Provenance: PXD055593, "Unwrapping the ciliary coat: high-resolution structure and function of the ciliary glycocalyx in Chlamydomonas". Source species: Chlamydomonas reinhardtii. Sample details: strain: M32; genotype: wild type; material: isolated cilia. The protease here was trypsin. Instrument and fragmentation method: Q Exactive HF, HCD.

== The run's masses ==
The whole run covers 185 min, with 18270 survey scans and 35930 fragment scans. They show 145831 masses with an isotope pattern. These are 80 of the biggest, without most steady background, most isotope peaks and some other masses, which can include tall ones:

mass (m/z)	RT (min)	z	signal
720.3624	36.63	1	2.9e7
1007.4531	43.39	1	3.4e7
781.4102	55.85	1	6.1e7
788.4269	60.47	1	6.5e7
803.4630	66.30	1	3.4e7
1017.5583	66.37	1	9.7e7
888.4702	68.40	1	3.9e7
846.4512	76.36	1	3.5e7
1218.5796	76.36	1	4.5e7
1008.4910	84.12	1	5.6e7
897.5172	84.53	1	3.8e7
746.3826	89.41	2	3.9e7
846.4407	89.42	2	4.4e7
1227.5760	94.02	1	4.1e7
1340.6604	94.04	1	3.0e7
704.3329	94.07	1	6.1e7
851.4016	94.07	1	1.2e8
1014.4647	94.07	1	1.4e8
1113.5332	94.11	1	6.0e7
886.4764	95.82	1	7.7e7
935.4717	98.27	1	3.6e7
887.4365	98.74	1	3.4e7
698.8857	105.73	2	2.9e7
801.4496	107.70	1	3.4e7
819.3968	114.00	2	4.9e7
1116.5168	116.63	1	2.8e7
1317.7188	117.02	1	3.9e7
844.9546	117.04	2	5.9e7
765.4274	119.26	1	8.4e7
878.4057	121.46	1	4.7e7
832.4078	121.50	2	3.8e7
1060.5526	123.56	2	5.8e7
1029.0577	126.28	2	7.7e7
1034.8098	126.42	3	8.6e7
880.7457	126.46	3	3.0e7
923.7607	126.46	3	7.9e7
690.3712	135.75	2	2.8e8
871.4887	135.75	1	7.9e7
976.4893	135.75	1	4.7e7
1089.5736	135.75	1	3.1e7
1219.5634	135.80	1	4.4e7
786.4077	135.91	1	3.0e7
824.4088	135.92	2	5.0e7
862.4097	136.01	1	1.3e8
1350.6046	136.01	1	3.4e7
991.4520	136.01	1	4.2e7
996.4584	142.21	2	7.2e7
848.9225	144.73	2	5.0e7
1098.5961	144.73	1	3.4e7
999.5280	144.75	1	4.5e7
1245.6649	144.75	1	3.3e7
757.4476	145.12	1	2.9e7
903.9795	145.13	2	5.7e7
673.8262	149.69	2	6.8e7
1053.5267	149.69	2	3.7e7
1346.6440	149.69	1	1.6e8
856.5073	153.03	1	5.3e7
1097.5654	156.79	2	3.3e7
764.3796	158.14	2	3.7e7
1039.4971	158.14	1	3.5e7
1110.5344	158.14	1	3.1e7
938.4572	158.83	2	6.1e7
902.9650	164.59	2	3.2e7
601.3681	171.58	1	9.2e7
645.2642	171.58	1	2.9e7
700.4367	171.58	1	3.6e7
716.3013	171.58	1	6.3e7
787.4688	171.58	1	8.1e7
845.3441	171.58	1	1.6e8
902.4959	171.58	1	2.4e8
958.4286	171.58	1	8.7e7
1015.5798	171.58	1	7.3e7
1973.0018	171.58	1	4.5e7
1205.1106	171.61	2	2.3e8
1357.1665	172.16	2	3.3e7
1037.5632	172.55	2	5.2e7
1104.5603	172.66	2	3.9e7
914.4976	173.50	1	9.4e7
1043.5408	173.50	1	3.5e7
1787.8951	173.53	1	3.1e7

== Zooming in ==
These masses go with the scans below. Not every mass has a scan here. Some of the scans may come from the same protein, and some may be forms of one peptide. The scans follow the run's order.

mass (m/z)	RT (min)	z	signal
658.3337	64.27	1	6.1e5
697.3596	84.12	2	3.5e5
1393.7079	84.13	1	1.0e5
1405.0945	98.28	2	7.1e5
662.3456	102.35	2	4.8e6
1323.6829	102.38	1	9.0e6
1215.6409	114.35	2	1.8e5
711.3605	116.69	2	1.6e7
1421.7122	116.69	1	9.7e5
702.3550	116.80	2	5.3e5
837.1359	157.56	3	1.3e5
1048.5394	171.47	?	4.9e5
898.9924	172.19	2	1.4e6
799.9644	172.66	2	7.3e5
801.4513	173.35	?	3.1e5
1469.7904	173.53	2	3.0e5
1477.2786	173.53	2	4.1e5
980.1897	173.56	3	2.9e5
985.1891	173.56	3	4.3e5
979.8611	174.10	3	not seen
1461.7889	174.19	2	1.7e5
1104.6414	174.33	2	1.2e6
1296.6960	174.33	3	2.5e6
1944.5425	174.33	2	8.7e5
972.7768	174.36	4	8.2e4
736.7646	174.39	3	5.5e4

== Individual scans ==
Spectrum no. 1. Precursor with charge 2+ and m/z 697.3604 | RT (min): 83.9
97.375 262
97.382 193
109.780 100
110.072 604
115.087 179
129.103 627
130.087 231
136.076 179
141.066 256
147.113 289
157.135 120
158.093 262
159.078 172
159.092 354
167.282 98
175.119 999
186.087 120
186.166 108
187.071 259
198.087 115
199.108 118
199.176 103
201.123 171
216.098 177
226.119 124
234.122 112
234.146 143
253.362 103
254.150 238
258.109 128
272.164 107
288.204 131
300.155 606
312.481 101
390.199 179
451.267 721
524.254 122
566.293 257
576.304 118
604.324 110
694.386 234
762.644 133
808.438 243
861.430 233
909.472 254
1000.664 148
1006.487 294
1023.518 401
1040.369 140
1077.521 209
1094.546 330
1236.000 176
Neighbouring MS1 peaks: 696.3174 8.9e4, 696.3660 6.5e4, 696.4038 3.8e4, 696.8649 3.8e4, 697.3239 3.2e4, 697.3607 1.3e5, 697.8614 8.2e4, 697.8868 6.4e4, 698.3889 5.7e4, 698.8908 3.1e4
Peptide call: ADLANTNKDYLR (confidence 99%)
Protein: Uncharacterized protein (CHLRE_09g392867v5, A0A2K3DCH9)
Assignments:
97.375 262 unknown
97.382 193 unknown
109.780 100 unknown
110.072 604 unknown
115.087 179 unknown
129.103 627 unknown
130.087 231 unknown
136.076 179 Y immonium
141.066 256 unknown
147.113 289 unknown
157.135 120 unknown
158.093 262 y(1)-NH3
159.078 172 a(2)
159.092 354 unknown
167.282 98 unknown
175.119 999 y(1)
186.087 120 internal AN
186.166 108 unknown
187.071 259 b(2)
198.087 115 internal NT-H2O
199.108 118 unknown
199.176 103 unknown
201.123 171 unknown
216.098 177 internal NT
226.119 124 unknown
234.122 112 unknown
234.146 143 unknown
253.362 103 unknown
254.150 238 unknown
258.109 128 unknown
272.164 107 a(3)
288.204 131 y(2)
300.155 606 b(3)
312.481 101 unknown
390.199 179 unknown
451.267 721 y(3)
524.254 122 unknown
566.293 257 y(4)
576.304 118 unknown
604.324 110 y(10)++
694.386 234 y(5)
762.644 133 unknown
808.438 243 y(6)
861.430 233 unknown
909.472 254 y(7)
1000.664 148 unknown
1006.487 294 y(8)-NH3
1023.518 401 y(8)
1040.369 140 unknown
1077.521 209 y(9)-NH3
1094.546 330 y(9)
1236.000 176 unknown

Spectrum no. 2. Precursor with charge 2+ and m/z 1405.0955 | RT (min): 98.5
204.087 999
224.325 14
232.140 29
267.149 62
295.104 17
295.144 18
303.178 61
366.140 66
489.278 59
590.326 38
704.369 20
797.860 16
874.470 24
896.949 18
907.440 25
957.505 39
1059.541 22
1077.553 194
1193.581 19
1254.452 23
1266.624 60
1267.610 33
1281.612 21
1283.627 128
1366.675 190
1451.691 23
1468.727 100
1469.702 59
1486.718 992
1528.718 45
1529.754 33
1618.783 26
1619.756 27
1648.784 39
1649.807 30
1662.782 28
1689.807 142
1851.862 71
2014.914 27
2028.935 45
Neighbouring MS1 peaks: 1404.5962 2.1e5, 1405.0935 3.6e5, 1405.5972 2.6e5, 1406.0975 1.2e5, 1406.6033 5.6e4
Peptide call: FFDGLNTSVAGR, glycosylated (about 1525 Da of glycan, composition uncertain), taking the precursor as the M+1 isotope peak (confidence 90%)
Protein: Uncharacterized protein (CHLRE_09g392867v5, A0A2K3DCH9)
Assignments:
204.087 999 oxonium HexNAc
224.325 14 unknown
232.140 29 y(2)
267.149 62 a(2)
295.104 17 unknown
295.144 18 b(2)
303.178 61 y(3)
366.140 66 oxonium HexHexNAc
489.278 59 y(5)
590.326 38 y(6)
704.369 20 y(7)
797.860 16 unknown
874.470 24 y(9)
896.949 18 unknown
907.440 25 unknown
957.505 39 unknown
1059.541 22 unknown
1077.553 194 unknown
1193.581 19 unknown
1254.452 23 unknown
1266.624 60 unknown
1267.610 33 unknown
1281.612 21 unknown
1283.627 128 Y0
1366.675 190 unknown
1451.691 23 unknown
1468.727 100 unknown
1469.702 59 unknown
1486.718 992 Y1
1528.718 45 unknown
1529.754 33 unknown
1618.783 26 unknown
1619.756 27 unknown
1648.784 39 unknown
1649.807 30 unknown
1662.782 28 unknown
1689.807 142 Y2
1851.862 71 Y3
2014.914 27 unknown
2028.935 45 unknown

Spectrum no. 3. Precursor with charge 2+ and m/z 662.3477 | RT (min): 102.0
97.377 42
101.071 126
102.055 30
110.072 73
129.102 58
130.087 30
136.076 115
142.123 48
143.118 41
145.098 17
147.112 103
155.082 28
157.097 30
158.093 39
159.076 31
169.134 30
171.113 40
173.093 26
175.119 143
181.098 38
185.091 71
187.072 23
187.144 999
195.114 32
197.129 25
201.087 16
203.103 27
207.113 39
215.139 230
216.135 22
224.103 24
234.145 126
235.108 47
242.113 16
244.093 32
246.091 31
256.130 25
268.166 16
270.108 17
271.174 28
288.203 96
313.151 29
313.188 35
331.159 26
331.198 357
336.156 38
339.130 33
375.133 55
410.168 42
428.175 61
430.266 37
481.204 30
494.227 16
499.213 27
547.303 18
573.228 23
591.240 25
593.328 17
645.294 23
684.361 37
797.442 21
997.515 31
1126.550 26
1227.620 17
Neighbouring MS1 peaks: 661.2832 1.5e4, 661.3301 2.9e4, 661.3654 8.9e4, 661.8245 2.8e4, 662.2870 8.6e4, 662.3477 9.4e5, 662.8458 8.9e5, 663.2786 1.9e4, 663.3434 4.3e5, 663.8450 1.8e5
Peptide call: TLADGTTAYVPSK (confidence 99%)
Protein: Uncharacterized protein (CHLRE_09g392867v5, A0A2K3DCH9)
Assignments:
97.377 42 unknown
101.071 126 unknown
102.055 30 unknown
110.072 73 unknown
129.102 58 y(1)-H2O
130.087 30 y(1)-NH3
136.076 115 Y immonium
142.123 48 unknown
143.118 41 unknown
145.098 17 internal TA-CO
147.112 103 y(1)
155.082 28 internal TA-H2O
157.097 30 internal PS-CO
158.093 39 unknown
159.076 31 internal GT
169.134 30 unknown
171.113 40 unknown
173.093 26 internal TA
175.119 143 unknown
181.098 38 unknown
185.091 71 internal PS
187.072 23 internal AD
187.144 999 a(2)
195.114 32 unknown
197.129 25 b(2)-H2O
201.087 16 unknown
203.103 27 internal TT
207.113 39 internal AY-CO
215.139 230 b(2)
216.135 22 y(2)-H2O
224.103 24 unknown
234.145 126 y(2)
235.108 47 internal AY
242.113 16 unknown
244.093 32 internal ADG
246.091 31 unknown
256.130 25 unknown
268.166 16 b(3)-H2O
270.108 17 unknown
271.174 28 unknown
288.203 96 unknown
313.151 29 unknown
313.188 35 y(3)-H2O
331.159 26 internal GTTA
331.198 357 y(3)
336.156 38 internal TAY
339.130 33 unknown
375.133 55 unknown
410.168 42 unknown
428.175 61 unknown
430.266 37 y(4)
481.204 30 unknown
494.227 16 unknown
499.213 27 unknown
547.303 18 unknown
573.228 23 unknown
591.240 25 unknown
593.328 17 y(5)
645.294 23 unknown
684.361 37 unknown
797.442 21 unknown
997.515 31 unknown
1126.550 26 unknown
1227.620 17 unknown

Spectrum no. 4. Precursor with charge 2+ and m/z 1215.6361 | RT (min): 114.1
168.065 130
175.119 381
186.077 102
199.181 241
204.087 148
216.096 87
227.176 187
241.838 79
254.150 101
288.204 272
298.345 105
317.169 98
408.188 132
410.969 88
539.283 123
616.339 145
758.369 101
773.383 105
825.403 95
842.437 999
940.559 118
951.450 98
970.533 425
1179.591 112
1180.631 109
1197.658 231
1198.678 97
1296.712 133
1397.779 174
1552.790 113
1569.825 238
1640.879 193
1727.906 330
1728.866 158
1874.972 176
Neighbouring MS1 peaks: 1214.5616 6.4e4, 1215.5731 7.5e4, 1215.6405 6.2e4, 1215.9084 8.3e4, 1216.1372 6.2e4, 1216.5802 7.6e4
Peptide call: LLSAGNFSAGDTVNIKPEQAELR (confidence 99%)
Protein: Uncharacterized protein (CHLRE_09g392867v5, A0A2K3DCH9)
Assignments:
168.065 130 unknown
175.119 381 y(1)
186.077 102 unknown
199.181 241 a(2)
204.087 148 unknown
216.096 87 unknown
227.176 187 b(2)
241.838 79 unknown
254.150 101 unknown
288.204 272 y(2)
298.345 105 unknown
317.169 98 unknown
408.188 132 unknown
410.969 88 unknown
539.283 123 b(6)-NH3
616.339 145 y(5)
758.369 101 unknown
773.383 105 b(8)-NH3
825.403 95 y(7)-NH3
842.437 999 y(7)
940.559 118 unknown
951.450 98 unknown
970.533 425 y(8)
1179.591 112 unknown
1180.631 109 y(10)-NH3
1197.658 231 y(10)
1198.678 97 unknown
1296.712 133 unknown
1397.779 174 y(12)
1552.790 113 y(14)-NH3
1569.825 238 y(14)
1640.879 193 y(15)
1727.906 330 y(16)
1728.866 158 unknown
1874.972 176 y(17)

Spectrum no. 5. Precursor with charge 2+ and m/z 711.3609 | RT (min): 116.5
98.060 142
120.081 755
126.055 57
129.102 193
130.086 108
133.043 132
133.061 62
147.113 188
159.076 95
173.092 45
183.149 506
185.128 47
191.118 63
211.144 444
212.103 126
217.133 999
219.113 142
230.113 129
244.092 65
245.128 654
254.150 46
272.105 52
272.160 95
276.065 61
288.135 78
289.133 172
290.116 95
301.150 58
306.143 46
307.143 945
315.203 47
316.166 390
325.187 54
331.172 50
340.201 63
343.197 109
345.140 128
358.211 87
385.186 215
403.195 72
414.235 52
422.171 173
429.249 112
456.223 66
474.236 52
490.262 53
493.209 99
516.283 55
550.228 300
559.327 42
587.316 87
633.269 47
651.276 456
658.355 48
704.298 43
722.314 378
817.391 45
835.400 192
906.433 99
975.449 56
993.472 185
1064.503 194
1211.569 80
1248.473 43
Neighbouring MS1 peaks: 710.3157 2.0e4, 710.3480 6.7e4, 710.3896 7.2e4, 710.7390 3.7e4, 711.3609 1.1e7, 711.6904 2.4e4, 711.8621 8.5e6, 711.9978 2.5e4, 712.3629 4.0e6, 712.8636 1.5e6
Peptide call: LPFASALATGADC[+57.0215]K (confidence 99%)
Protein: Uncharacterized protein (CHLRE_09g392867v5, A0A2K3DCH9)
Assignments:
98.060 142 unknown
120.081 755 F immonium
126.055 57 unknown
129.102 193 y(1)-H2O
130.086 108 y(1)-NH3
133.043 132 C(cam) immonium
133.061 62 unknown
147.113 188 y(1)
159.076 95 internal AS
173.092 45 internal AT
183.149 506 a(2)
185.128 47 internal AL
191.118 63 internal FA-CO
211.144 444 b(2)
212.103 126 internal ASA-H2O
217.133 999 internal PF-CO
219.113 142 internal FA
230.113 129 internal ASA
244.092 65 internal GAD
245.128 654 internal PF
254.150 46 internal SAL-H2O
272.105 52 unknown
272.160 95 internal SAL
276.065 61 internal DC[+57.0215]
288.135 78 internal FAS-H2O
289.133 172 y(2)-H2O
290.116 95 y(2)-NH3
301.150 58 internal ATGA
306.143 46 internal FAS
307.143 945 y(2)
315.203 47 unknown
316.166 390 internal PFA
325.187 54 unknown
331.172 50 unknown
340.201 63 b(3)-H2O
343.197 109 internal ASAL
345.140 128 internal TGAD
358.211 87 b(3)
385.186 215 unknown
403.195 72 internal PFAS
414.235 52 unknown
422.171 173 y(3)
429.249 112 b(4)
456.223 66 unknown
474.236 52 internal PFASA
490.262 53 unknown
493.209 99 y(4)
516.283 55 b(5)
550.228 300 y(5)
559.327 42 a(6)
587.316 87 b(6)
633.269 47 y(6)-H2O
651.276 456 y(6)
658.355 48 unknown
704.298 43 y(7)-H2O
722.314 378 y(7)
817.391 45 y(8)-H2O
835.400 192 y(8)
906.433 99 y(9)
975.449 56 y(10)-H2O
993.472 185 y(10)
1064.503 194 y(11)
1211.569 80 y(12)
1248.473 43 unknown

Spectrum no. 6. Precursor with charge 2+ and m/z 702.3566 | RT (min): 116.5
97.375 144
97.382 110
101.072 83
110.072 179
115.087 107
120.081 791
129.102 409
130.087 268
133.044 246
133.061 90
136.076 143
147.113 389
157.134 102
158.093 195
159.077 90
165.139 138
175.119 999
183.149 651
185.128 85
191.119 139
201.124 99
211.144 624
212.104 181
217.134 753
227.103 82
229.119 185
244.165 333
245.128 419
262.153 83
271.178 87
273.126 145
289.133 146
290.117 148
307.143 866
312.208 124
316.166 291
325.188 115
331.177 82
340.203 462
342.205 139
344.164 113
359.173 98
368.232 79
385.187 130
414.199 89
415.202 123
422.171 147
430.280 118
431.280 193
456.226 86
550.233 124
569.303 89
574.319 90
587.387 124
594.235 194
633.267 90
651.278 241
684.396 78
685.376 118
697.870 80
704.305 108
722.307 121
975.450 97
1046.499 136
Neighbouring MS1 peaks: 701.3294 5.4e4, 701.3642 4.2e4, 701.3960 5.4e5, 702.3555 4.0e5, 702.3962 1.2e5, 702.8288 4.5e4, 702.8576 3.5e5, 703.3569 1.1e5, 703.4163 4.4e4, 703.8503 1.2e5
Compared with scan 5, the neutral mass is about 18.01 Da lighter. The peaks in common include scan 5's b(2), y(1), y(2), y(3), y(5), y(6) and y(7). Shifted by that mass: that scan's b(6) to 569.30, y(10) to 975.45, y(11) to 1046.50.
Peptide call: LPFAS[-18.0106]ALATGADC[+57.0215]K (confidence 85%)
Protein: Uncharacterized protein (CHLRE_09g392867v5, A0A2K3DCH9)
Assignments:
97.375 144 unknown
97.382 110 unknown
101.072 83 unknown
110.072 179 unknown
115.087 107 unknown
120.081 791 F immonium
129.102 409 y(1)-H2O
130.087 268 y(1)-NH3
133.044 246 C(cam) immonium
133.061 90 unknown
136.076 143 unknown
147.113 389 y(1)
157.134 102 unknown
158.093 195 unknown
159.077 90 unknown
165.139 138 unknown
175.119 999 unknown
183.149 651 a(2)
185.128 85 unknown
191.119 139 unknown
201.124 99 unknown
211.144 624 b(2)
212.104 181 internal AS[-18.0106]A
217.134 753 unknown
227.103 82 unknown
229.119 185 unknown
244.165 333 unknown
245.128 419 unknown
262.153 83 unknown
271.178 87 unknown
273.126 145 unknown
289.133 146 y(2)-H2O
290.117 148 y(2)-NH3
307.143 866 y(2)
312.208 124 unknown
316.166 291 internal PFA
325.188 115 internal AS[-18.0106]AL
331.177 82 unknown
340.203 462 b(3)-H2O
342.205 139 unknown
344.164 113 unknown
359.173 98 internal FAS[-18.0106]A
368.232 79 unknown
385.187 130 internal PFAS[-18.0106]
414.199 89 unknown
415.202 123 unknown
422.171 147 y(3)
430.280 118 unknown
431.280 193 unknown
456.226 86 internal PFAS[-18.0106]A
550.233 124 y(5)
569.303 89 b(6)
574.319 90 unknown
587.387 124 unknown
594.235 194 unknown
633.267 90 y(6)-H2O
651.278 241 y(6)
684.396 78 unknown
685.376 118 unknown
697.870 80 unknown
704.305 108 y(7)-H2O
722.307 121 y(7)
975.450 97 y(10)
1046.499 136 y(11)

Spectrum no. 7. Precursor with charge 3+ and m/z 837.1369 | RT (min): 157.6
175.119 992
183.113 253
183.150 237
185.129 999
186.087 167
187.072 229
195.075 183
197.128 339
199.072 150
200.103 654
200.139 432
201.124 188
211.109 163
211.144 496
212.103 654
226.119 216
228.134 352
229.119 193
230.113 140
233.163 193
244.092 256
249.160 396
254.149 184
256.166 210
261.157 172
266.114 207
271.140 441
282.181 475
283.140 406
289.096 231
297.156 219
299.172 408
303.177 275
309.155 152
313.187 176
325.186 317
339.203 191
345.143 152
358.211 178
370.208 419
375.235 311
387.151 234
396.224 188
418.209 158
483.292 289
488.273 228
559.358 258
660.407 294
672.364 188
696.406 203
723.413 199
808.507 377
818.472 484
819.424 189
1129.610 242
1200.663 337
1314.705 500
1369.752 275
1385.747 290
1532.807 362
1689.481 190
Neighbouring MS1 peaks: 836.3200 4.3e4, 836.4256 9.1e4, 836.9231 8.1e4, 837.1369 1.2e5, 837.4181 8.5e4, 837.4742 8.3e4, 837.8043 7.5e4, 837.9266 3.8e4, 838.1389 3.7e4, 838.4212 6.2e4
Peptide call: LAAQVVNPALFANAN[-17.0265]LTSATAITVR (confidence 70%)
Protein: Uncharacterized protein (CHLRE_09g392867v5, A0A2K3DCH9), if the peptide is right
Assignments:
175.119 992 y(1)
183.113 253 unknown
183.150 237 unknown
185.129 999 b(2)
186.087 167 unknown
187.072 229 unknown
195.075 183 unknown
197.128 339 unknown
199.072 150 unknown
200.103 654 unknown
200.139 432 unknown
201.124 188 unknown
211.109 163 unknown
211.144 496 unknown
212.103 654 unknown
226.119 216 unknown
228.134 352 unknown
229.119 193 unknown
230.113 140 unknown
233.163 193 unknown
244.092 256 unknown
249.160 396 unknown
254.149 184 unknown
256.166 210 b(3)
261.157 172 unknown
266.114 207 unknown
271.140 441 internal AAQ
282.181 475 internal PAL
283.140 406 internal NPA
289.096 231 unknown
297.156 219 unknown
299.172 408 internal AQV
303.177 275 unknown
309.155 152 unknown
313.187 176 internal VVN
325.186 317 unknown
339.203 191 unknown
345.143 152 unknown
358.211 178 y(3)-NH3
370.208 419 internal AAQV
375.235 311 y(3)
387.151 234 unknown
396.224 188 internal NPAL
418.209 158 unknown
483.292 289 b(5)
488.273 228 unknown
559.358 258 y(5)
660.407 294 y(6)
672.364 188 unknown
696.406 203 b(7)
723.413 199 unknown
808.507 377 unknown
818.472 484 y(8)
819.424 189 unknown
1129.610 242 unknown
1200.663 337 y(12)
1314.705 500 y(13)
1369.752 275 unknown
1385.747 290 y(14)
1532.807 362 y(15)
1689.481 190 unknown

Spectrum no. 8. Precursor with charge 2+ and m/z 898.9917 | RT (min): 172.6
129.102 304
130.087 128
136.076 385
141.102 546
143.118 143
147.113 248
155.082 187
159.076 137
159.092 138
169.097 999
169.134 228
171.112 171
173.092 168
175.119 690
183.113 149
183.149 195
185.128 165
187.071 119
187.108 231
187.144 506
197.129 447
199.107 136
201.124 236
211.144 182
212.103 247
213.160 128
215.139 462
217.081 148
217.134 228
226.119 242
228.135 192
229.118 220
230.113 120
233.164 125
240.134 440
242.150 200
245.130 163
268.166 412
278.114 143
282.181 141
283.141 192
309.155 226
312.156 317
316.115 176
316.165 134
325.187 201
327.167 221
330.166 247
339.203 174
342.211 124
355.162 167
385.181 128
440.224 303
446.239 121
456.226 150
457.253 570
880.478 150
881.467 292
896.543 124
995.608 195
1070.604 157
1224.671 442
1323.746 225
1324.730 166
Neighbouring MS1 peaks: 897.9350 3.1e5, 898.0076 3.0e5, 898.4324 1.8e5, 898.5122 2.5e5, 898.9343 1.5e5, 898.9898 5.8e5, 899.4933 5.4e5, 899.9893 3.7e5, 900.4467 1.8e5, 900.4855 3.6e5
Peptide call: PAASFVGGDVLNIVPGQR (confidence 99%)
Protein: Uncharacterized protein (CHLRE_09g392867v5, A0A2K3DCH9)
Assignments:
129.102 304 unknown
130.087 128 unknown
136.076 385 unknown
141.102 546 a(2)
143.118 143 unknown
147.113 248 unknown
155.082 187 unknown
159.076 137 unknown
159.092 138 unknown
169.097 999 b(2)
169.134 228 unknown
171.112 171 unknown
173.092 168 unknown
175.119 690 y(1)
183.113 149 unknown
183.149 195 unknown
185.128 165 unknown
187.071 119 unknown
187.108 231 unknown
187.144 506 unknown
197.129 447 unknown
199.107 136 unknown
201.124 236 unknown
211.144 182 unknown
212.103 247 internal AAS-H2O
213.160 128 unknown
215.139 462 unknown
217.081 148 unknown
217.134 228 unknown
226.119 242 unknown
228.135 192 unknown
229.118 220 unknown
230.113 120 internal AAS
233.164 125 unknown
240.134 440 b(3)
242.150 200 unknown
245.130 163 unknown
268.166 412 unknown
278.114 143 unknown
282.181 141 unknown
283.141 192 internal PGQ
309.155 226 b(4)-H2O
312.156 317 unknown
316.115 176 unknown
316.165 134 unknown
325.187 201 unknown
327.167 221 b(4)
330.166 247 unknown
339.203 174 unknown
342.211 124 unknown
355.162 167 unknown
385.181 128 unknown
440.224 303 y(4)-NH3
446.239 121 unknown
456.226 150 b(5)-H2O
457.253 570 y(4)
880.478 150 unknown
881.467 292 unknown
896.543 124 y(8)
995.608 195 y(9)
1070.604 157 unknown
1224.671 442 y(12)
1323.746 225 y(13)
1324.730 166 unknown

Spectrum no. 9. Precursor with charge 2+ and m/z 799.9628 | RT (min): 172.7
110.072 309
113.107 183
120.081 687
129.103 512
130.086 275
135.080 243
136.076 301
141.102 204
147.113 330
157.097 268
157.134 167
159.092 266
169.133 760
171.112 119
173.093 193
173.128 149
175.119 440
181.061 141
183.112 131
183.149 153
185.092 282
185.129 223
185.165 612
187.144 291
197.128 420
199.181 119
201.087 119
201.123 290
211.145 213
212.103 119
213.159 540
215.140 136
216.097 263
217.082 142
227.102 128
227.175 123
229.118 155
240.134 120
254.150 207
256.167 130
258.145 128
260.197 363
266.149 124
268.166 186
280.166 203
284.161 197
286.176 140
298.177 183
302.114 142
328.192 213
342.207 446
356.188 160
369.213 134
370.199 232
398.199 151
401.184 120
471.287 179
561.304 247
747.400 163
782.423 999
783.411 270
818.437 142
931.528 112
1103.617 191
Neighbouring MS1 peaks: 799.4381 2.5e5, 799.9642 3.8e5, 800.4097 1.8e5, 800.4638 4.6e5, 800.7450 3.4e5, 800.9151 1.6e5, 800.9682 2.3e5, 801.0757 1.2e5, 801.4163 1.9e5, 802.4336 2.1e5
Peptide call: VLSPVTALASVWDLK (confidence 99%)
Protein: Uncharacterized protein (CHLRE_09g392867v5, A0A2K3DCH9)
Assignments:
110.072 309 unknown
113.107 183 unknown
120.081 687 unknown
129.103 512 y(1)-H2O
130.086 275 y(1)-NH3
135.080 243 unknown
136.076 301 unknown
141.102 204 unknown
147.113 330 y(1)
157.097 268 unknown
157.134 167 unknown
159.092 266 W immonium
169.133 760 unknown
171.112 119 unknown
173.093 193 unknown
173.128 149 unknown
175.119 440 unknown
181.061 141 unknown
183.112 131 unknown
183.149 153 unknown
185.092 282 unknown
185.129 223 unknown
185.165 612 a(2)
187.144 291 unknown
197.128 420 unknown
199.181 119 unknown
201.087 119 unknown
201.123 290 unknown
211.145 213 unknown
212.103 119 unknown
213.159 540 b(2)
215.140 136 unknown
216.097 263 unknown
217.082 142 unknown
227.102 128 unknown
227.175 123 unknown
229.118 155 unknown
240.134 120 internal ASV-H2O
254.150 207 unknown
256.167 130 internal ALA
258.145 128 internal ASV
260.197 363 y(2)
266.149 124 internal SPV-H2O
268.166 186 internal TAL-H2O
280.166 203 internal LSP-H2O
284.161 197 internal SPV
286.176 140 internal TAL
298.177 183 internal LSP
302.114 142 unknown
328.192 213 unknown
342.207 446 unknown
356.188 160 unknown
369.213 134 internal PVTA
370.199 232 unknown
398.199 151 unknown
401.184 120 internal VWD
471.287 179 unknown
561.304 247 y(4)
747.400 163 y(6)
782.423 999 unknown
783.411 270 unknown
818.437 142 y(7)
931.528 112 y(8)
1103.617 191 y(10)

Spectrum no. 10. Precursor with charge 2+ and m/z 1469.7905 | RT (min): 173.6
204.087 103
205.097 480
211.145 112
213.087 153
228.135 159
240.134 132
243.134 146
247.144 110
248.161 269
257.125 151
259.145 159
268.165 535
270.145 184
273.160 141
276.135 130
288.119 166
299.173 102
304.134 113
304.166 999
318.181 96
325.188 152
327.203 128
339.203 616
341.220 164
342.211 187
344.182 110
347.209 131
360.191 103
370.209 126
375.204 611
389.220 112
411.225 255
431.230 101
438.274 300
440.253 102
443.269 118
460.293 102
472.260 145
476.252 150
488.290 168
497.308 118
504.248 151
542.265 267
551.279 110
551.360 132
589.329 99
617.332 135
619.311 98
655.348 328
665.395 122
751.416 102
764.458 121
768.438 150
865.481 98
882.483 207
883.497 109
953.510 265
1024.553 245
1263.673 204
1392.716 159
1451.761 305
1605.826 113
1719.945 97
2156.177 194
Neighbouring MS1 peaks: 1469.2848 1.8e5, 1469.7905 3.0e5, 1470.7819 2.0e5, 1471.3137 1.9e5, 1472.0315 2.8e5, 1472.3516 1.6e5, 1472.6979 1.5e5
Peptide call: GFVALETPAVAVLNVEGM[+15.9949]VAANLLMYTK picked at isotope +1 (confidence 80%); or GFVALETPAVAVLN[+0.9840]VEGM[+15.9949]VAANLLMYTK (confidence 5%)
Either deamidation, or the instrument picked a heavier isotope.
Protein: Uncharacterized protein (CHLRE_09g392867v5, A0A2K3DCH9)
Assignments (best match):
204.087 103 unknown
205.097 480 b(2)
211.145 112 unknown
213.087 153 unknown
228.135 159 unknown
240.134 132 unknown
243.134 146 unknown
247.144 110 unknown
248.161 269 y(2)
257.125 151 internal AAN
259.145 159 unknown
268.165 535 internal PAV
270.145 184 internal TPA
273.160 141 unknown
276.135 130 unknown
288.119 166 unknown
299.173 102 internal ANL
304.134 113 internal GM[+15.9949]V
304.166 999 b(3)
318.181 96 internal FVA
325.188 152 unknown
327.203 128 internal VLN
339.203 616 internal PAVA
341.220 164 internal NLL
342.211 187 unknown
344.182 110 internal LET
347.209 131 a(4)
360.191 103 unknown
370.209 126 internal AANL
375.204 611 b(4)
389.220 112 unknown
411.225 255 y(3)
431.230 101 unknown
438.274 300 internal PAVAV
440.253 102 unknown
443.269 118 unknown
460.293 102 a(5)
472.260 145 internal NLLM
476.252 150 unknown
488.290 168 b(5)
497.308 118 unknown
504.248 151 unknown
542.265 267 y(4)
551.279 110 unknown
551.360 132 internal PAVAVL
589.329 99 unknown
617.332 135 b(6)
619.311 98 unknown
655.348 328 y(5)
665.395 122 unknown
751.416 102 y(6)-NH3
764.458 121 unknown
768.438 150 y(6)
865.481 98 unknown
882.483 207 y(7)
883.497 109 unknown
953.510 265 y(8)
1024.553 245 y(9)
1263.673 204 y(12)-CH4SO
1392.716 159 y(13)-CH4SO
1451.761 305 unknown
1605.826 113 y(15)-CH4SO
1719.945 97 unknown
2156.177 194 y(21)-CH4SO

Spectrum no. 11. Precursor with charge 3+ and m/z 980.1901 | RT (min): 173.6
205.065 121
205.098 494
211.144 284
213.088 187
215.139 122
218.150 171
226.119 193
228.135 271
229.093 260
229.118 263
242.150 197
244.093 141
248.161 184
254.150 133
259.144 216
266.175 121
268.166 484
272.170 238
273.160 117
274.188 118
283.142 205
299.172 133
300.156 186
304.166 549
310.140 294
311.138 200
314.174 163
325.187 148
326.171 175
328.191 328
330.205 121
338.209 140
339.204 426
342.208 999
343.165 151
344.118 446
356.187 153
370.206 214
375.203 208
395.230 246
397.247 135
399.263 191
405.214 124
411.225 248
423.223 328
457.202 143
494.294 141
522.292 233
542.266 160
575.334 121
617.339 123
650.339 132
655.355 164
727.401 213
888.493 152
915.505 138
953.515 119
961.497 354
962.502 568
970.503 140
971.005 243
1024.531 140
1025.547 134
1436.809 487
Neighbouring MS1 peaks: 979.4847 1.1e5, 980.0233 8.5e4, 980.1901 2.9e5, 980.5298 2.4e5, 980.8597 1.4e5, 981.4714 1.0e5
Peptide call: GFVALETPAVAVLNVEGM[+15.9949]VAANLLMYTK picked at isotope +1 (confidence 60%); or GFVALETPAVAVLN[+0.9840]VEGM[+15.9949]VAANLLMYTK (confidence 25%)
Either deamidation, or the instrument picked a heavier isotope.
Protein: Uncharacterized protein (CHLRE_09g392867v5, A0A2K3DCH9)
Assignments (best match):
205.065 121 unknown
205.098 494 b(2)
211.144 284 unknown
213.088 187 unknown
215.139 122 unknown
218.150 171 unknown
226.119 193 unknown
228.135 271 unknown
229.093 260 unknown
229.118 263 unknown
242.150 197 unknown
244.093 141 unknown
248.161 184 y(2)
254.150 133 unknown
259.144 216 unknown
266.175 121 unknown
268.166 484 unknown
272.170 238 unknown
273.160 117 unknown
274.188 118 unknown
283.142 205 unknown
299.172 133 unknown
300.156 186 unknown
304.166 549 b(3)
310.140 294 unknown
311.138 200 unknown
314.174 163 unknown
325.187 148 unknown
326.171 175 unknown
328.191 328 unknown
330.205 121 unknown
338.209 140 unknown
339.204 426 unknown
342.208 999 unknown
343.165 151 unknown
344.118 446 unknown
356.187 153 unknown
370.206 214 unknown
375.203 208 b(4)
395.230 246 unknown
397.247 135 unknown
399.263 191 unknown
405.214 124 unknown
411.225 248 y(3)
423.223 328 unknown
457.202 143 unknown
494.294 141 unknown
522.292 233 unknown
542.266 160 y(4)
575.334 121 unknown
617.339 123 unknown
650.339 132 unknown
655.355 164 y(5)
727.401 213 unknown
888.493 152 unknown
915.505 138 unknown
953.515 119 y(8)
961.497 354 unknown
962.502 568 unknown
970.503 140 unknown
971.005 243 unknown
1024.531 140 unknown
1025.547 134 unknown
1436.809 487 unknown

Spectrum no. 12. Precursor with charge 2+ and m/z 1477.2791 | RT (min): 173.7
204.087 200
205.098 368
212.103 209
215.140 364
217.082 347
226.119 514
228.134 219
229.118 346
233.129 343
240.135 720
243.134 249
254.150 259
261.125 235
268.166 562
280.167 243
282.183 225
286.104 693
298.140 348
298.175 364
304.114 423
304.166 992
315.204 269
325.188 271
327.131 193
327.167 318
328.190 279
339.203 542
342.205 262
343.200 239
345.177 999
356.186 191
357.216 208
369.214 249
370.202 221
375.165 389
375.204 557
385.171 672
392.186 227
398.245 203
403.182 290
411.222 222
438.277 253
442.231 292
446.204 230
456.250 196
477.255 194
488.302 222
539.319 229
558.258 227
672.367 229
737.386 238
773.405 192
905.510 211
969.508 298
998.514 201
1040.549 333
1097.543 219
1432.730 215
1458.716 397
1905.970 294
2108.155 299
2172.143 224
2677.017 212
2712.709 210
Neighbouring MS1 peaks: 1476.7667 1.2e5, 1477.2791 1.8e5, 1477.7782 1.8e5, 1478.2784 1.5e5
Peptide call: GFVALETPAVAVLNVEGM[+15.9949]VAANLLM[+15.9949]YTK (confidence 90%)
Protein: Uncharacterized protein (CHLRE_09g392867v5, A0A2K3DCH9)
Assignments:
204.087 200 unknown
205.098 368 b(2)
212.103 209 unknown
215.140 364 unknown
217.082 347 unknown
226.119 514 unknown
228.134 219 unknown
229.118 346 unknown
233.129 343 unknown
240.135 720 unknown
243.134 249 unknown
254.150 259 unknown
261.125 235 unknown
268.166 562 unknown
280.167 243 unknown
282.183 225 unknown
286.104 693 unknown
298.140 348 unknown
298.175 364 unknown
304.114 423 unknown
304.166 992 b(3)
315.204 269 unknown
325.188 271 unknown
327.131 193 unknown
327.167 318 unknown
328.190 279 unknown
339.203 542 unknown
342.205 262 unknown
343.200 239 unknown
345.177 999 unknown
356.186 191 unknown
357.216 208 unknown
369.214 249 unknown
370.202 221 unknown
375.165 389 unknown
375.204 557 b(4)
385.171 672 unknown
392.186 227 unknown
398.245 203 unknown
403.182 290 unknown
411.222 222 y(3)
438.277 253 unknown
442.231 292 unknown
446.204 230 unknown
456.250 196 unknown
477.255 194 unknown
488.302 222 unknown
539.319 229 unknown
558.258 227 y(4)
672.367 229 unknown
737.386 238 unknown
773.405 192 unknown
905.510 211 y(8)-CH4SO
969.508 298 y(8)
998.514 201 unknown
1040.549 333 y(9)
1097.543 219 unknown
1432.730 215 unknown
1458.716 397 unknown
1905.970 294 unknown
2108.155 299 unknown
2172.143 224 unknown
2677.017 212 unknown
2712.709 210 unknown

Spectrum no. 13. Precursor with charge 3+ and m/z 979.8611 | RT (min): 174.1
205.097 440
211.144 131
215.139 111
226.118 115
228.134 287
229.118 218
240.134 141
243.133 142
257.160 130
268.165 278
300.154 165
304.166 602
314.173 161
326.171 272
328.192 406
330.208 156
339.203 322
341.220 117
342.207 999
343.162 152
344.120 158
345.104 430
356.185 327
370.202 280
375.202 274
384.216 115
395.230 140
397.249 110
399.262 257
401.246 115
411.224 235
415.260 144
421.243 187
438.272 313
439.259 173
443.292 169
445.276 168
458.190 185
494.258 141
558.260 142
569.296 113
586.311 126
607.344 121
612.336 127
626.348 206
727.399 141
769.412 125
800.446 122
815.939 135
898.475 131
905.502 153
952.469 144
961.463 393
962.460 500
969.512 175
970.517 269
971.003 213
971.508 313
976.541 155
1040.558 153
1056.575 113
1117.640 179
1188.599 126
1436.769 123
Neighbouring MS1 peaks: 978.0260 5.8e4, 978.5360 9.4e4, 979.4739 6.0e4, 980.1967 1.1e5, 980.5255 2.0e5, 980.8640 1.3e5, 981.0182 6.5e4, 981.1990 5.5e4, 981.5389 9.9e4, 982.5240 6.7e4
Relative to scan 12, this peptide measures about 15.98 Da lighter. The peaks in common include that scan's b(2), b(3), b(4), y(3), y(4), y(8) and y(9).
Peptide call: GFVALETPAVAVLNVEGMVAANLLM[+15.9949]YTK (confidence 90%)
Protein: Uncharacterized protein (CHLRE_09g392867v5, A0A2K3DCH9)
Assignments:
205.097 440 b(2)
211.144 131 unknown
215.139 111 unknown
226.118 115 unknown
228.134 287 unknown
229.118 218 unknown
240.134 141 unknown
243.133 142 unknown
257.160 130 unknown
268.165 278 unknown
300.154 165 unknown
304.166 602 b(3)
314.173 161 unknown
326.171 272 unknown
328.192 406 unknown
330.208 156 unknown
339.203 322 unknown
341.220 117 unknown
342.207 999 unknown
343.162 152 unknown
344.120 158 unknown
345.104 430 unknown
356.185 327 unknown
370.202 280 unknown
375.202 274 b(4)
384.216 115 unknown
395.230 140 unknown
397.249 110 unknown
399.262 257 unknown
401.246 115 unknown
411.224 235 y(3)
415.260 144 unknown
421.243 187 unknown
438.272 313 unknown
439.259 173 unknown
443.292 169 unknown
445.276 168 unknown
458.190 185 unknown
494.258 141 unknown
558.260 142 y(4)
569.296 113 unknown
586.311 126 unknown
607.344 121 y(5)-CH4SO
612.336 127 unknown
626.348 206 unknown
727.399 141 unknown
769.412 125 unknown
800.446 122 unknown
815.939 135 unknown
898.475 131 y(7)
905.502 153 unknown
952.469 144 y(8)-NH3
961.463 393 unknown
962.460 500 unknown
969.512 175 y(8)
970.517 269 unknown
971.003 213 unknown
971.508 313 unknown
976.541 155 unknown
1040.558 153 y(9)
1056.575 113 b(11)
1117.640 179 unknown
1188.599 126 unknown
1436.769 123 unknown

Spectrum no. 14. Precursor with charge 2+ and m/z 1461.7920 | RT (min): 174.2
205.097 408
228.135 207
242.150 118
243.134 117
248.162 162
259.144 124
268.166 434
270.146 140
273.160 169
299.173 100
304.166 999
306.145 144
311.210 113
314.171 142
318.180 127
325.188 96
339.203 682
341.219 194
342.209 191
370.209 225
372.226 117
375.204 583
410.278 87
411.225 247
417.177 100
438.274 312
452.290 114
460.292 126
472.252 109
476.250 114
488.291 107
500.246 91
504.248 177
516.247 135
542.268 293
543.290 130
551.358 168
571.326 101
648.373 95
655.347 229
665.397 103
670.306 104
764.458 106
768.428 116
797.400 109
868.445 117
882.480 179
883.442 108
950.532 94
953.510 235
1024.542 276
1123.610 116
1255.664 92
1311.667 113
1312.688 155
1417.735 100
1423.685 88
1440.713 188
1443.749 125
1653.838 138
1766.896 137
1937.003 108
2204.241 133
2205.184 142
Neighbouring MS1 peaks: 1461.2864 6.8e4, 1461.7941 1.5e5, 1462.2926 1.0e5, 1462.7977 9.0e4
Peptide call: GFVALETPAVAVLNVEGMVAANLLMYTK picked at isotope +1 (confidence 99%)
Protein: Uncharacterized protein (CHLRE_09g392867v5, A0A2K3DCH9)
Assignments:
205.097 408 b(2)
228.135 207 internal LN
242.150 118 internal AVA
243.134 117 internal LE
248.162 162 y(2)
259.144 124 unknown
268.166 434 internal PAV
270.146 140 internal TPA
273.160 169 unknown
299.173 100 internal ANL
304.166 999 b(3)
306.145 144 unknown
311.210 113 unknown
314.171 142 internal ALE
318.180 127 internal FVA
325.188 96 unknown
339.203 682 internal PAVA
341.219 194 internal NLL
342.209 191 unknown
370.209 225 internal AANL
372.226 117 unknown
375.204 583 b(4)
410.278 87 unknown
411.225 247 y(3)
417.177 100 internal VEGM
438.274 312 internal PAVAV
452.290 114 unknown
460.292 126 a(5)
472.252 109 unknown
476.250 114 unknown
488.291 107 b(5)
500.246 91 unknown
504.248 177 unknown
516.247 135 unknown
542.268 293 y(4)
543.290 130 unknown
551.358 168 internal PAVAVL
571.326 101 unknown
648.373 95 unknown
655.347 229 y(5)
665.397 103 unknown
670.306 104 unknown
764.458 106 unknown
768.428 116 y(6)
797.400 109 unknown
868.445 117 b(9)-H2O
882.480 179 y(7)
883.442 108 unknown
950.532 94 unknown
953.510 235 y(8)
1024.542 276 y(9)
1123.610 116 y(10)
1255.664 92 unknown
1311.667 113 y(12)
1312.688 155 unknown
1417.735 100 unknown
1423.685 88 y(13)-NH3
1440.713 188 y(13)
1443.749 125 unknown
1653.838 138 y(15)
1766.896 137 y(16)
1937.003 108 y(18)
2204.241 133 unknown
2205.184 142 unknown

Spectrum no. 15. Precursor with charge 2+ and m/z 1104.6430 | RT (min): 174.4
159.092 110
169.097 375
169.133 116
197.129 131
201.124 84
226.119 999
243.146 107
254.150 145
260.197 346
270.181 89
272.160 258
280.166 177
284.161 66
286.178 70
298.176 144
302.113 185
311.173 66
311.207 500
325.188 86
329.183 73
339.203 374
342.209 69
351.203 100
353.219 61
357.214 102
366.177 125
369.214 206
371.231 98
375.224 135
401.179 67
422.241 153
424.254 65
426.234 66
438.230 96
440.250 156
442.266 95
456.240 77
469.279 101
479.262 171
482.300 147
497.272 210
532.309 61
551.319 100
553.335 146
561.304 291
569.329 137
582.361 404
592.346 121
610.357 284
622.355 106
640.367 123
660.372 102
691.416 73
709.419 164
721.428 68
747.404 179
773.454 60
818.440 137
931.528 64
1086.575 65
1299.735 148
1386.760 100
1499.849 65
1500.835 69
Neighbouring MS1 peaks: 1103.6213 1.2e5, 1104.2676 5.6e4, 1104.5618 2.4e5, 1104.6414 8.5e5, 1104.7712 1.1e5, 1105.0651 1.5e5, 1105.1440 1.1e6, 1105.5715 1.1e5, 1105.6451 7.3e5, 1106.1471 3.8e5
Against scan 9, the neutral mass is about 609.36 Da heavier. Shared peaks include scan 9's y(2), y(4), y(6), y(7) and y(8).
Peptide call: PAGLTGLVLSPVTALASVWDLK (confidence 99%)
Protein: Uncharacterized protein (CHLRE_09g392867v5, A0A2K3DCH9)
Assignments:
159.092 110 W immonium
169.097 375 b(2)
169.133 116 internal PV-CO
197.129 131 internal PV
201.124 84 internal LS
226.119 999 b(3)
243.146 107 unknown
254.150 145 internal GLT-H2O
260.197 346 y(2)
270.181 89 internal GLV
272.160 258 internal GLT
280.166 177 internal LSP-H2O
284.161 66 internal SPV
286.178 70 internal TAL
298.176 144 internal LSP
302.113 185 internal WD
311.173 66 unknown
311.207 500 a(4)
325.188 86 unknown
329.183 73 internal GLTG
339.203 374 b(4)
342.209 69 unknown
351.203 100 unknown
353.219 61 unknown
357.214 102 y(3)-H2O
366.177 125 unknown
369.214 206 internal PVTA
371.231 98 internal TGLV
375.224 135 y(3)
401.179 67 unknown
422.241 153 b(5)-H2O
424.254 65 unknown
426.234 66 unknown
438.230 96 unknown
440.250 156 b(5)
442.266 95 unknown
456.240 77 unknown
469.279 101 a(6)
479.262 171 b(6)-H2O
482.300 147 internal PVTAL
497.272 210 b(6)
532.309 61 unknown
551.319 100 unknown
553.335 146 internal PVTALA
561.304 291 y(4)
569.329 137 unknown
582.361 404 a(7)
592.346 121 b(7)-H2O
610.357 284 b(7)
622.355 106 unknown
640.367 123 unknown
660.372 102 y(5)
691.416 73 b(8)-H2O
709.419 164 b(8)
721.428 68 unknown
747.404 179 y(6)
773.454 60 unknown
818.440 137 y(7)
931.528 64 y(8)
1086.575 65 y(10)-NH3
1299.735 148 y(12)
1386.760 100 y(13)
1499.849 65 y(14)
1500.835 69 unknown

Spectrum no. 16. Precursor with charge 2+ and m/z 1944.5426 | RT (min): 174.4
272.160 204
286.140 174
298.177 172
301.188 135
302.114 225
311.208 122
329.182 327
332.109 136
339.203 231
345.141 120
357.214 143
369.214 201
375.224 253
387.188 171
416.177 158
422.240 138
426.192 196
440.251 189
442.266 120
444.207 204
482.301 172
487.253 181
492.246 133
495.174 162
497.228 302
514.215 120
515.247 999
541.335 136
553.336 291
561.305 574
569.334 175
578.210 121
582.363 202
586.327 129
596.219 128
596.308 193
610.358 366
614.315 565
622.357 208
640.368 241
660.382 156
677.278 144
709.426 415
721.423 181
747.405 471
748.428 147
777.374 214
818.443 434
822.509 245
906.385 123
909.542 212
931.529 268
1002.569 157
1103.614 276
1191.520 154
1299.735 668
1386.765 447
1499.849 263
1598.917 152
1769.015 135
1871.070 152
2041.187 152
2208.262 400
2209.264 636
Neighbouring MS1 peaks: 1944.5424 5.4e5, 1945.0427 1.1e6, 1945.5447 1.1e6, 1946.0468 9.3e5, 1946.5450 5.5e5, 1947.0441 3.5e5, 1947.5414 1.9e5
Against scan 15, this peptide measures about 1679.80 Da heavier. The two peak together, so the shorter may have broken off the longer in the ion source. Recurring here: that scan's y(3), y(4), y(6), y(7), y(8), y(12), y(13) and y(14).
Peptide call: DAVTGAVYTDDTVASTLPAGLTGLVLSPVTALASVWDLK (confidence 99%)
Protein: Uncharacterized protein (CHLRE_09g392867v5, A0A2K3DCH9)
Assignments:
272.160 204 internal AVT
286.140 174 b(3)
298.177 172 internal LSP
301.188 135 unknown
302.114 225 internal WD
311.208 122 unknown
329.182 327 internal AVTG
332.109 136 internal TDD
339.203 231 internal LPAG
345.141 120 unknown
357.214 143 y(3)-H2O
369.214 201 internal PVTA
375.224 253 y(3)
387.188 171 b(4)
416.177 158 unknown
422.240 138 unknown
426.192 196 unknown
440.251 189 internal PAGLT
442.266 120 unknown
444.207 204 b(5)
482.301 172 internal PVTAL
487.253 181 a(6)
492.246 133 unknown
495.174 162 internal YTDD
497.228 302 unknown
514.215 120 unknown
515.247 999 b(6)
541.335 136 unknown
553.336 291 internal PVTALA
561.305 574 y(4)
569.334 175 unknown
578.210 121 unknown
582.363 202 unknown
586.327 129 unknown
596.219 128 unknown
596.308 193 b(7)-H2O
610.358 366 unknown
614.315 565 b(7)
622.357 208 unknown
640.368 241 unknown
660.382 156 unknown
677.278 144 unknown
709.426 415 unknown
721.423 181 unknown
747.405 471 y(6)
748.428 147 unknown
777.374 214 b(8)
818.443 434 y(7)
822.509 245 unknown
906.385 123 unknown
909.542 212 unknown
931.529 268 y(8)
1002.569 157 y(9)
1103.614 276 y(10)
1191.520 154 b(12)-H2O
1299.735 668 y(12)
1386.765 447 y(13)
1499.849 263 y(14)
1598.917 152 y(15)
1769.015 135 y(17)
1871.070 152 unknown
2041.187 152 unknown
2208.262 400 y(22)
2209.264 636 y(22) isotope

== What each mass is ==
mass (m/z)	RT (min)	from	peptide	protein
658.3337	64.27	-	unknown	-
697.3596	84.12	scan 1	ADLANTNKDYLR	Uncharacterized protein (A0A2K3DCH9)
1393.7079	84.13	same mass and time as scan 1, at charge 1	ADLANTNKDYLR	Uncharacterized protein (A0A2K3DCH9)
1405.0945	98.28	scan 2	FFDGLNTSVAGR carrying about 1525 Da of N-glycan of unsettled composition, taking the precursor as the M+1 isotope peak	Uncharacterized protein (A0A2K3DCH9)
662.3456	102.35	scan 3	TLADGTTAYVPSK	Uncharacterized protein (A0A2K3DCH9)
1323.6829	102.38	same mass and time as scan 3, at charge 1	TLADGTTAYVPSK	Uncharacterized protein (A0A2K3DCH9)
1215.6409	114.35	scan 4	LLSAGNFSAGDTVNIKPEQAELR	Uncharacterized protein (A0A2K3DCH9)
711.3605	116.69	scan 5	LPFASALATGADC[+57.0215]K	Uncharacterized protein (A0A2K3DCH9)
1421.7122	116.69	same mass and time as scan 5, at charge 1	LPFASALATGADC[+57.0215]K	Uncharacterized protein (A0A2K3DCH9)
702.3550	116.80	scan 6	LPFAS[-18.0106]ALATGADC[+57.0215]K	Uncharacterized protein (A0A2K3DCH9)
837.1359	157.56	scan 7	LAAQVVNPALFANAN[-17.0265]LTSATAITVR (uncertain)	Uncharacterized protein (A0A2K3DCH9), if the peptide is right
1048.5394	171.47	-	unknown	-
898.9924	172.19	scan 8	PAASFVGGDVLNIVPGQR	Uncharacterized protein (A0A2K3DCH9)
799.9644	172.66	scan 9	VLSPVTALASVWDLK	Uncharacterized protein (A0A2K3DCH9)
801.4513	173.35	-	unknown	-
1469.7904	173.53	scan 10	GFVALETPAVAVLNVEGM[+15.9949]VAANLLMYTK picked at isotope +1 (uncertain)	Uncharacterized protein (A0A2K3DCH9)
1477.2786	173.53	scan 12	GFVALETPAVAVLNVEGM[+15.9949]VAANLLM[+15.9949]YTK	Uncharacterized protein (A0A2K3DCH9)
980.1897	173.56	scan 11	GFVALETPAVAVLNVEGM[+15.9949]VAANLLMYTK picked at isotope +1 (uncertain)	Uncharacterized protein (A0A2K3DCH9)
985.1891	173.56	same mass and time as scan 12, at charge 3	GFVALETPAVAVLNVEGM[+15.9949]VAANLLM[+15.9949]YTK	Uncharacterized protein (A0A2K3DCH9)
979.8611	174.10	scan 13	GFVALETPAVAVLNVEGMVAANLLM[+15.9949]YTK	Uncharacterized protein (A0A2K3DCH9)
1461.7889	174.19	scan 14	GFVALETPAVAVLNVEGMVAANLLMYTK picked at isotope +1	Uncharacterized protein (A0A2K3DCH9)
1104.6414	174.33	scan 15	PAGLTGLVLSPVTALASVWDLK	Uncharacterized protein (A0A2K3DCH9)
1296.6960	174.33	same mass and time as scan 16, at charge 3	DAVTGAVYTDDTVASTLPAGLTGLVLSPVTALASVWDLK	Uncharacterized protein (A0A2K3DCH9)
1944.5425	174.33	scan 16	DAVTGAVYTDDTVASTLPAGLTGLVLSPVTALASVWDLK	Uncharacterized protein (A0A2K3DCH9)
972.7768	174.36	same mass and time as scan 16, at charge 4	DAVTGAVYTDDTVASTLPAGLTGLVLSPVTALASVWDLK	Uncharacterized protein (A0A2K3DCH9)
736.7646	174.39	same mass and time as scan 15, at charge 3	PAGLTGLVLSPVTALASVWDLK	Uncharacterized protein (A0A2K3DCH9)

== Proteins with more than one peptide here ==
- Scans 1, 2, 3, 4, 5, 6, 8, 9, 10, 11, 12, 13, 14, 15 and 16: 10 peptides of Uncharacterized protein (CHLRE_09g392867v5, A0A2K3DCH9). These scans cover residues 3721-3743, 3782-3795, 3827-3844, 3847-3859, 4045-4083, 4086-4097 and 4123-4162 of its 4389 residues. Scan 7 may belong here too.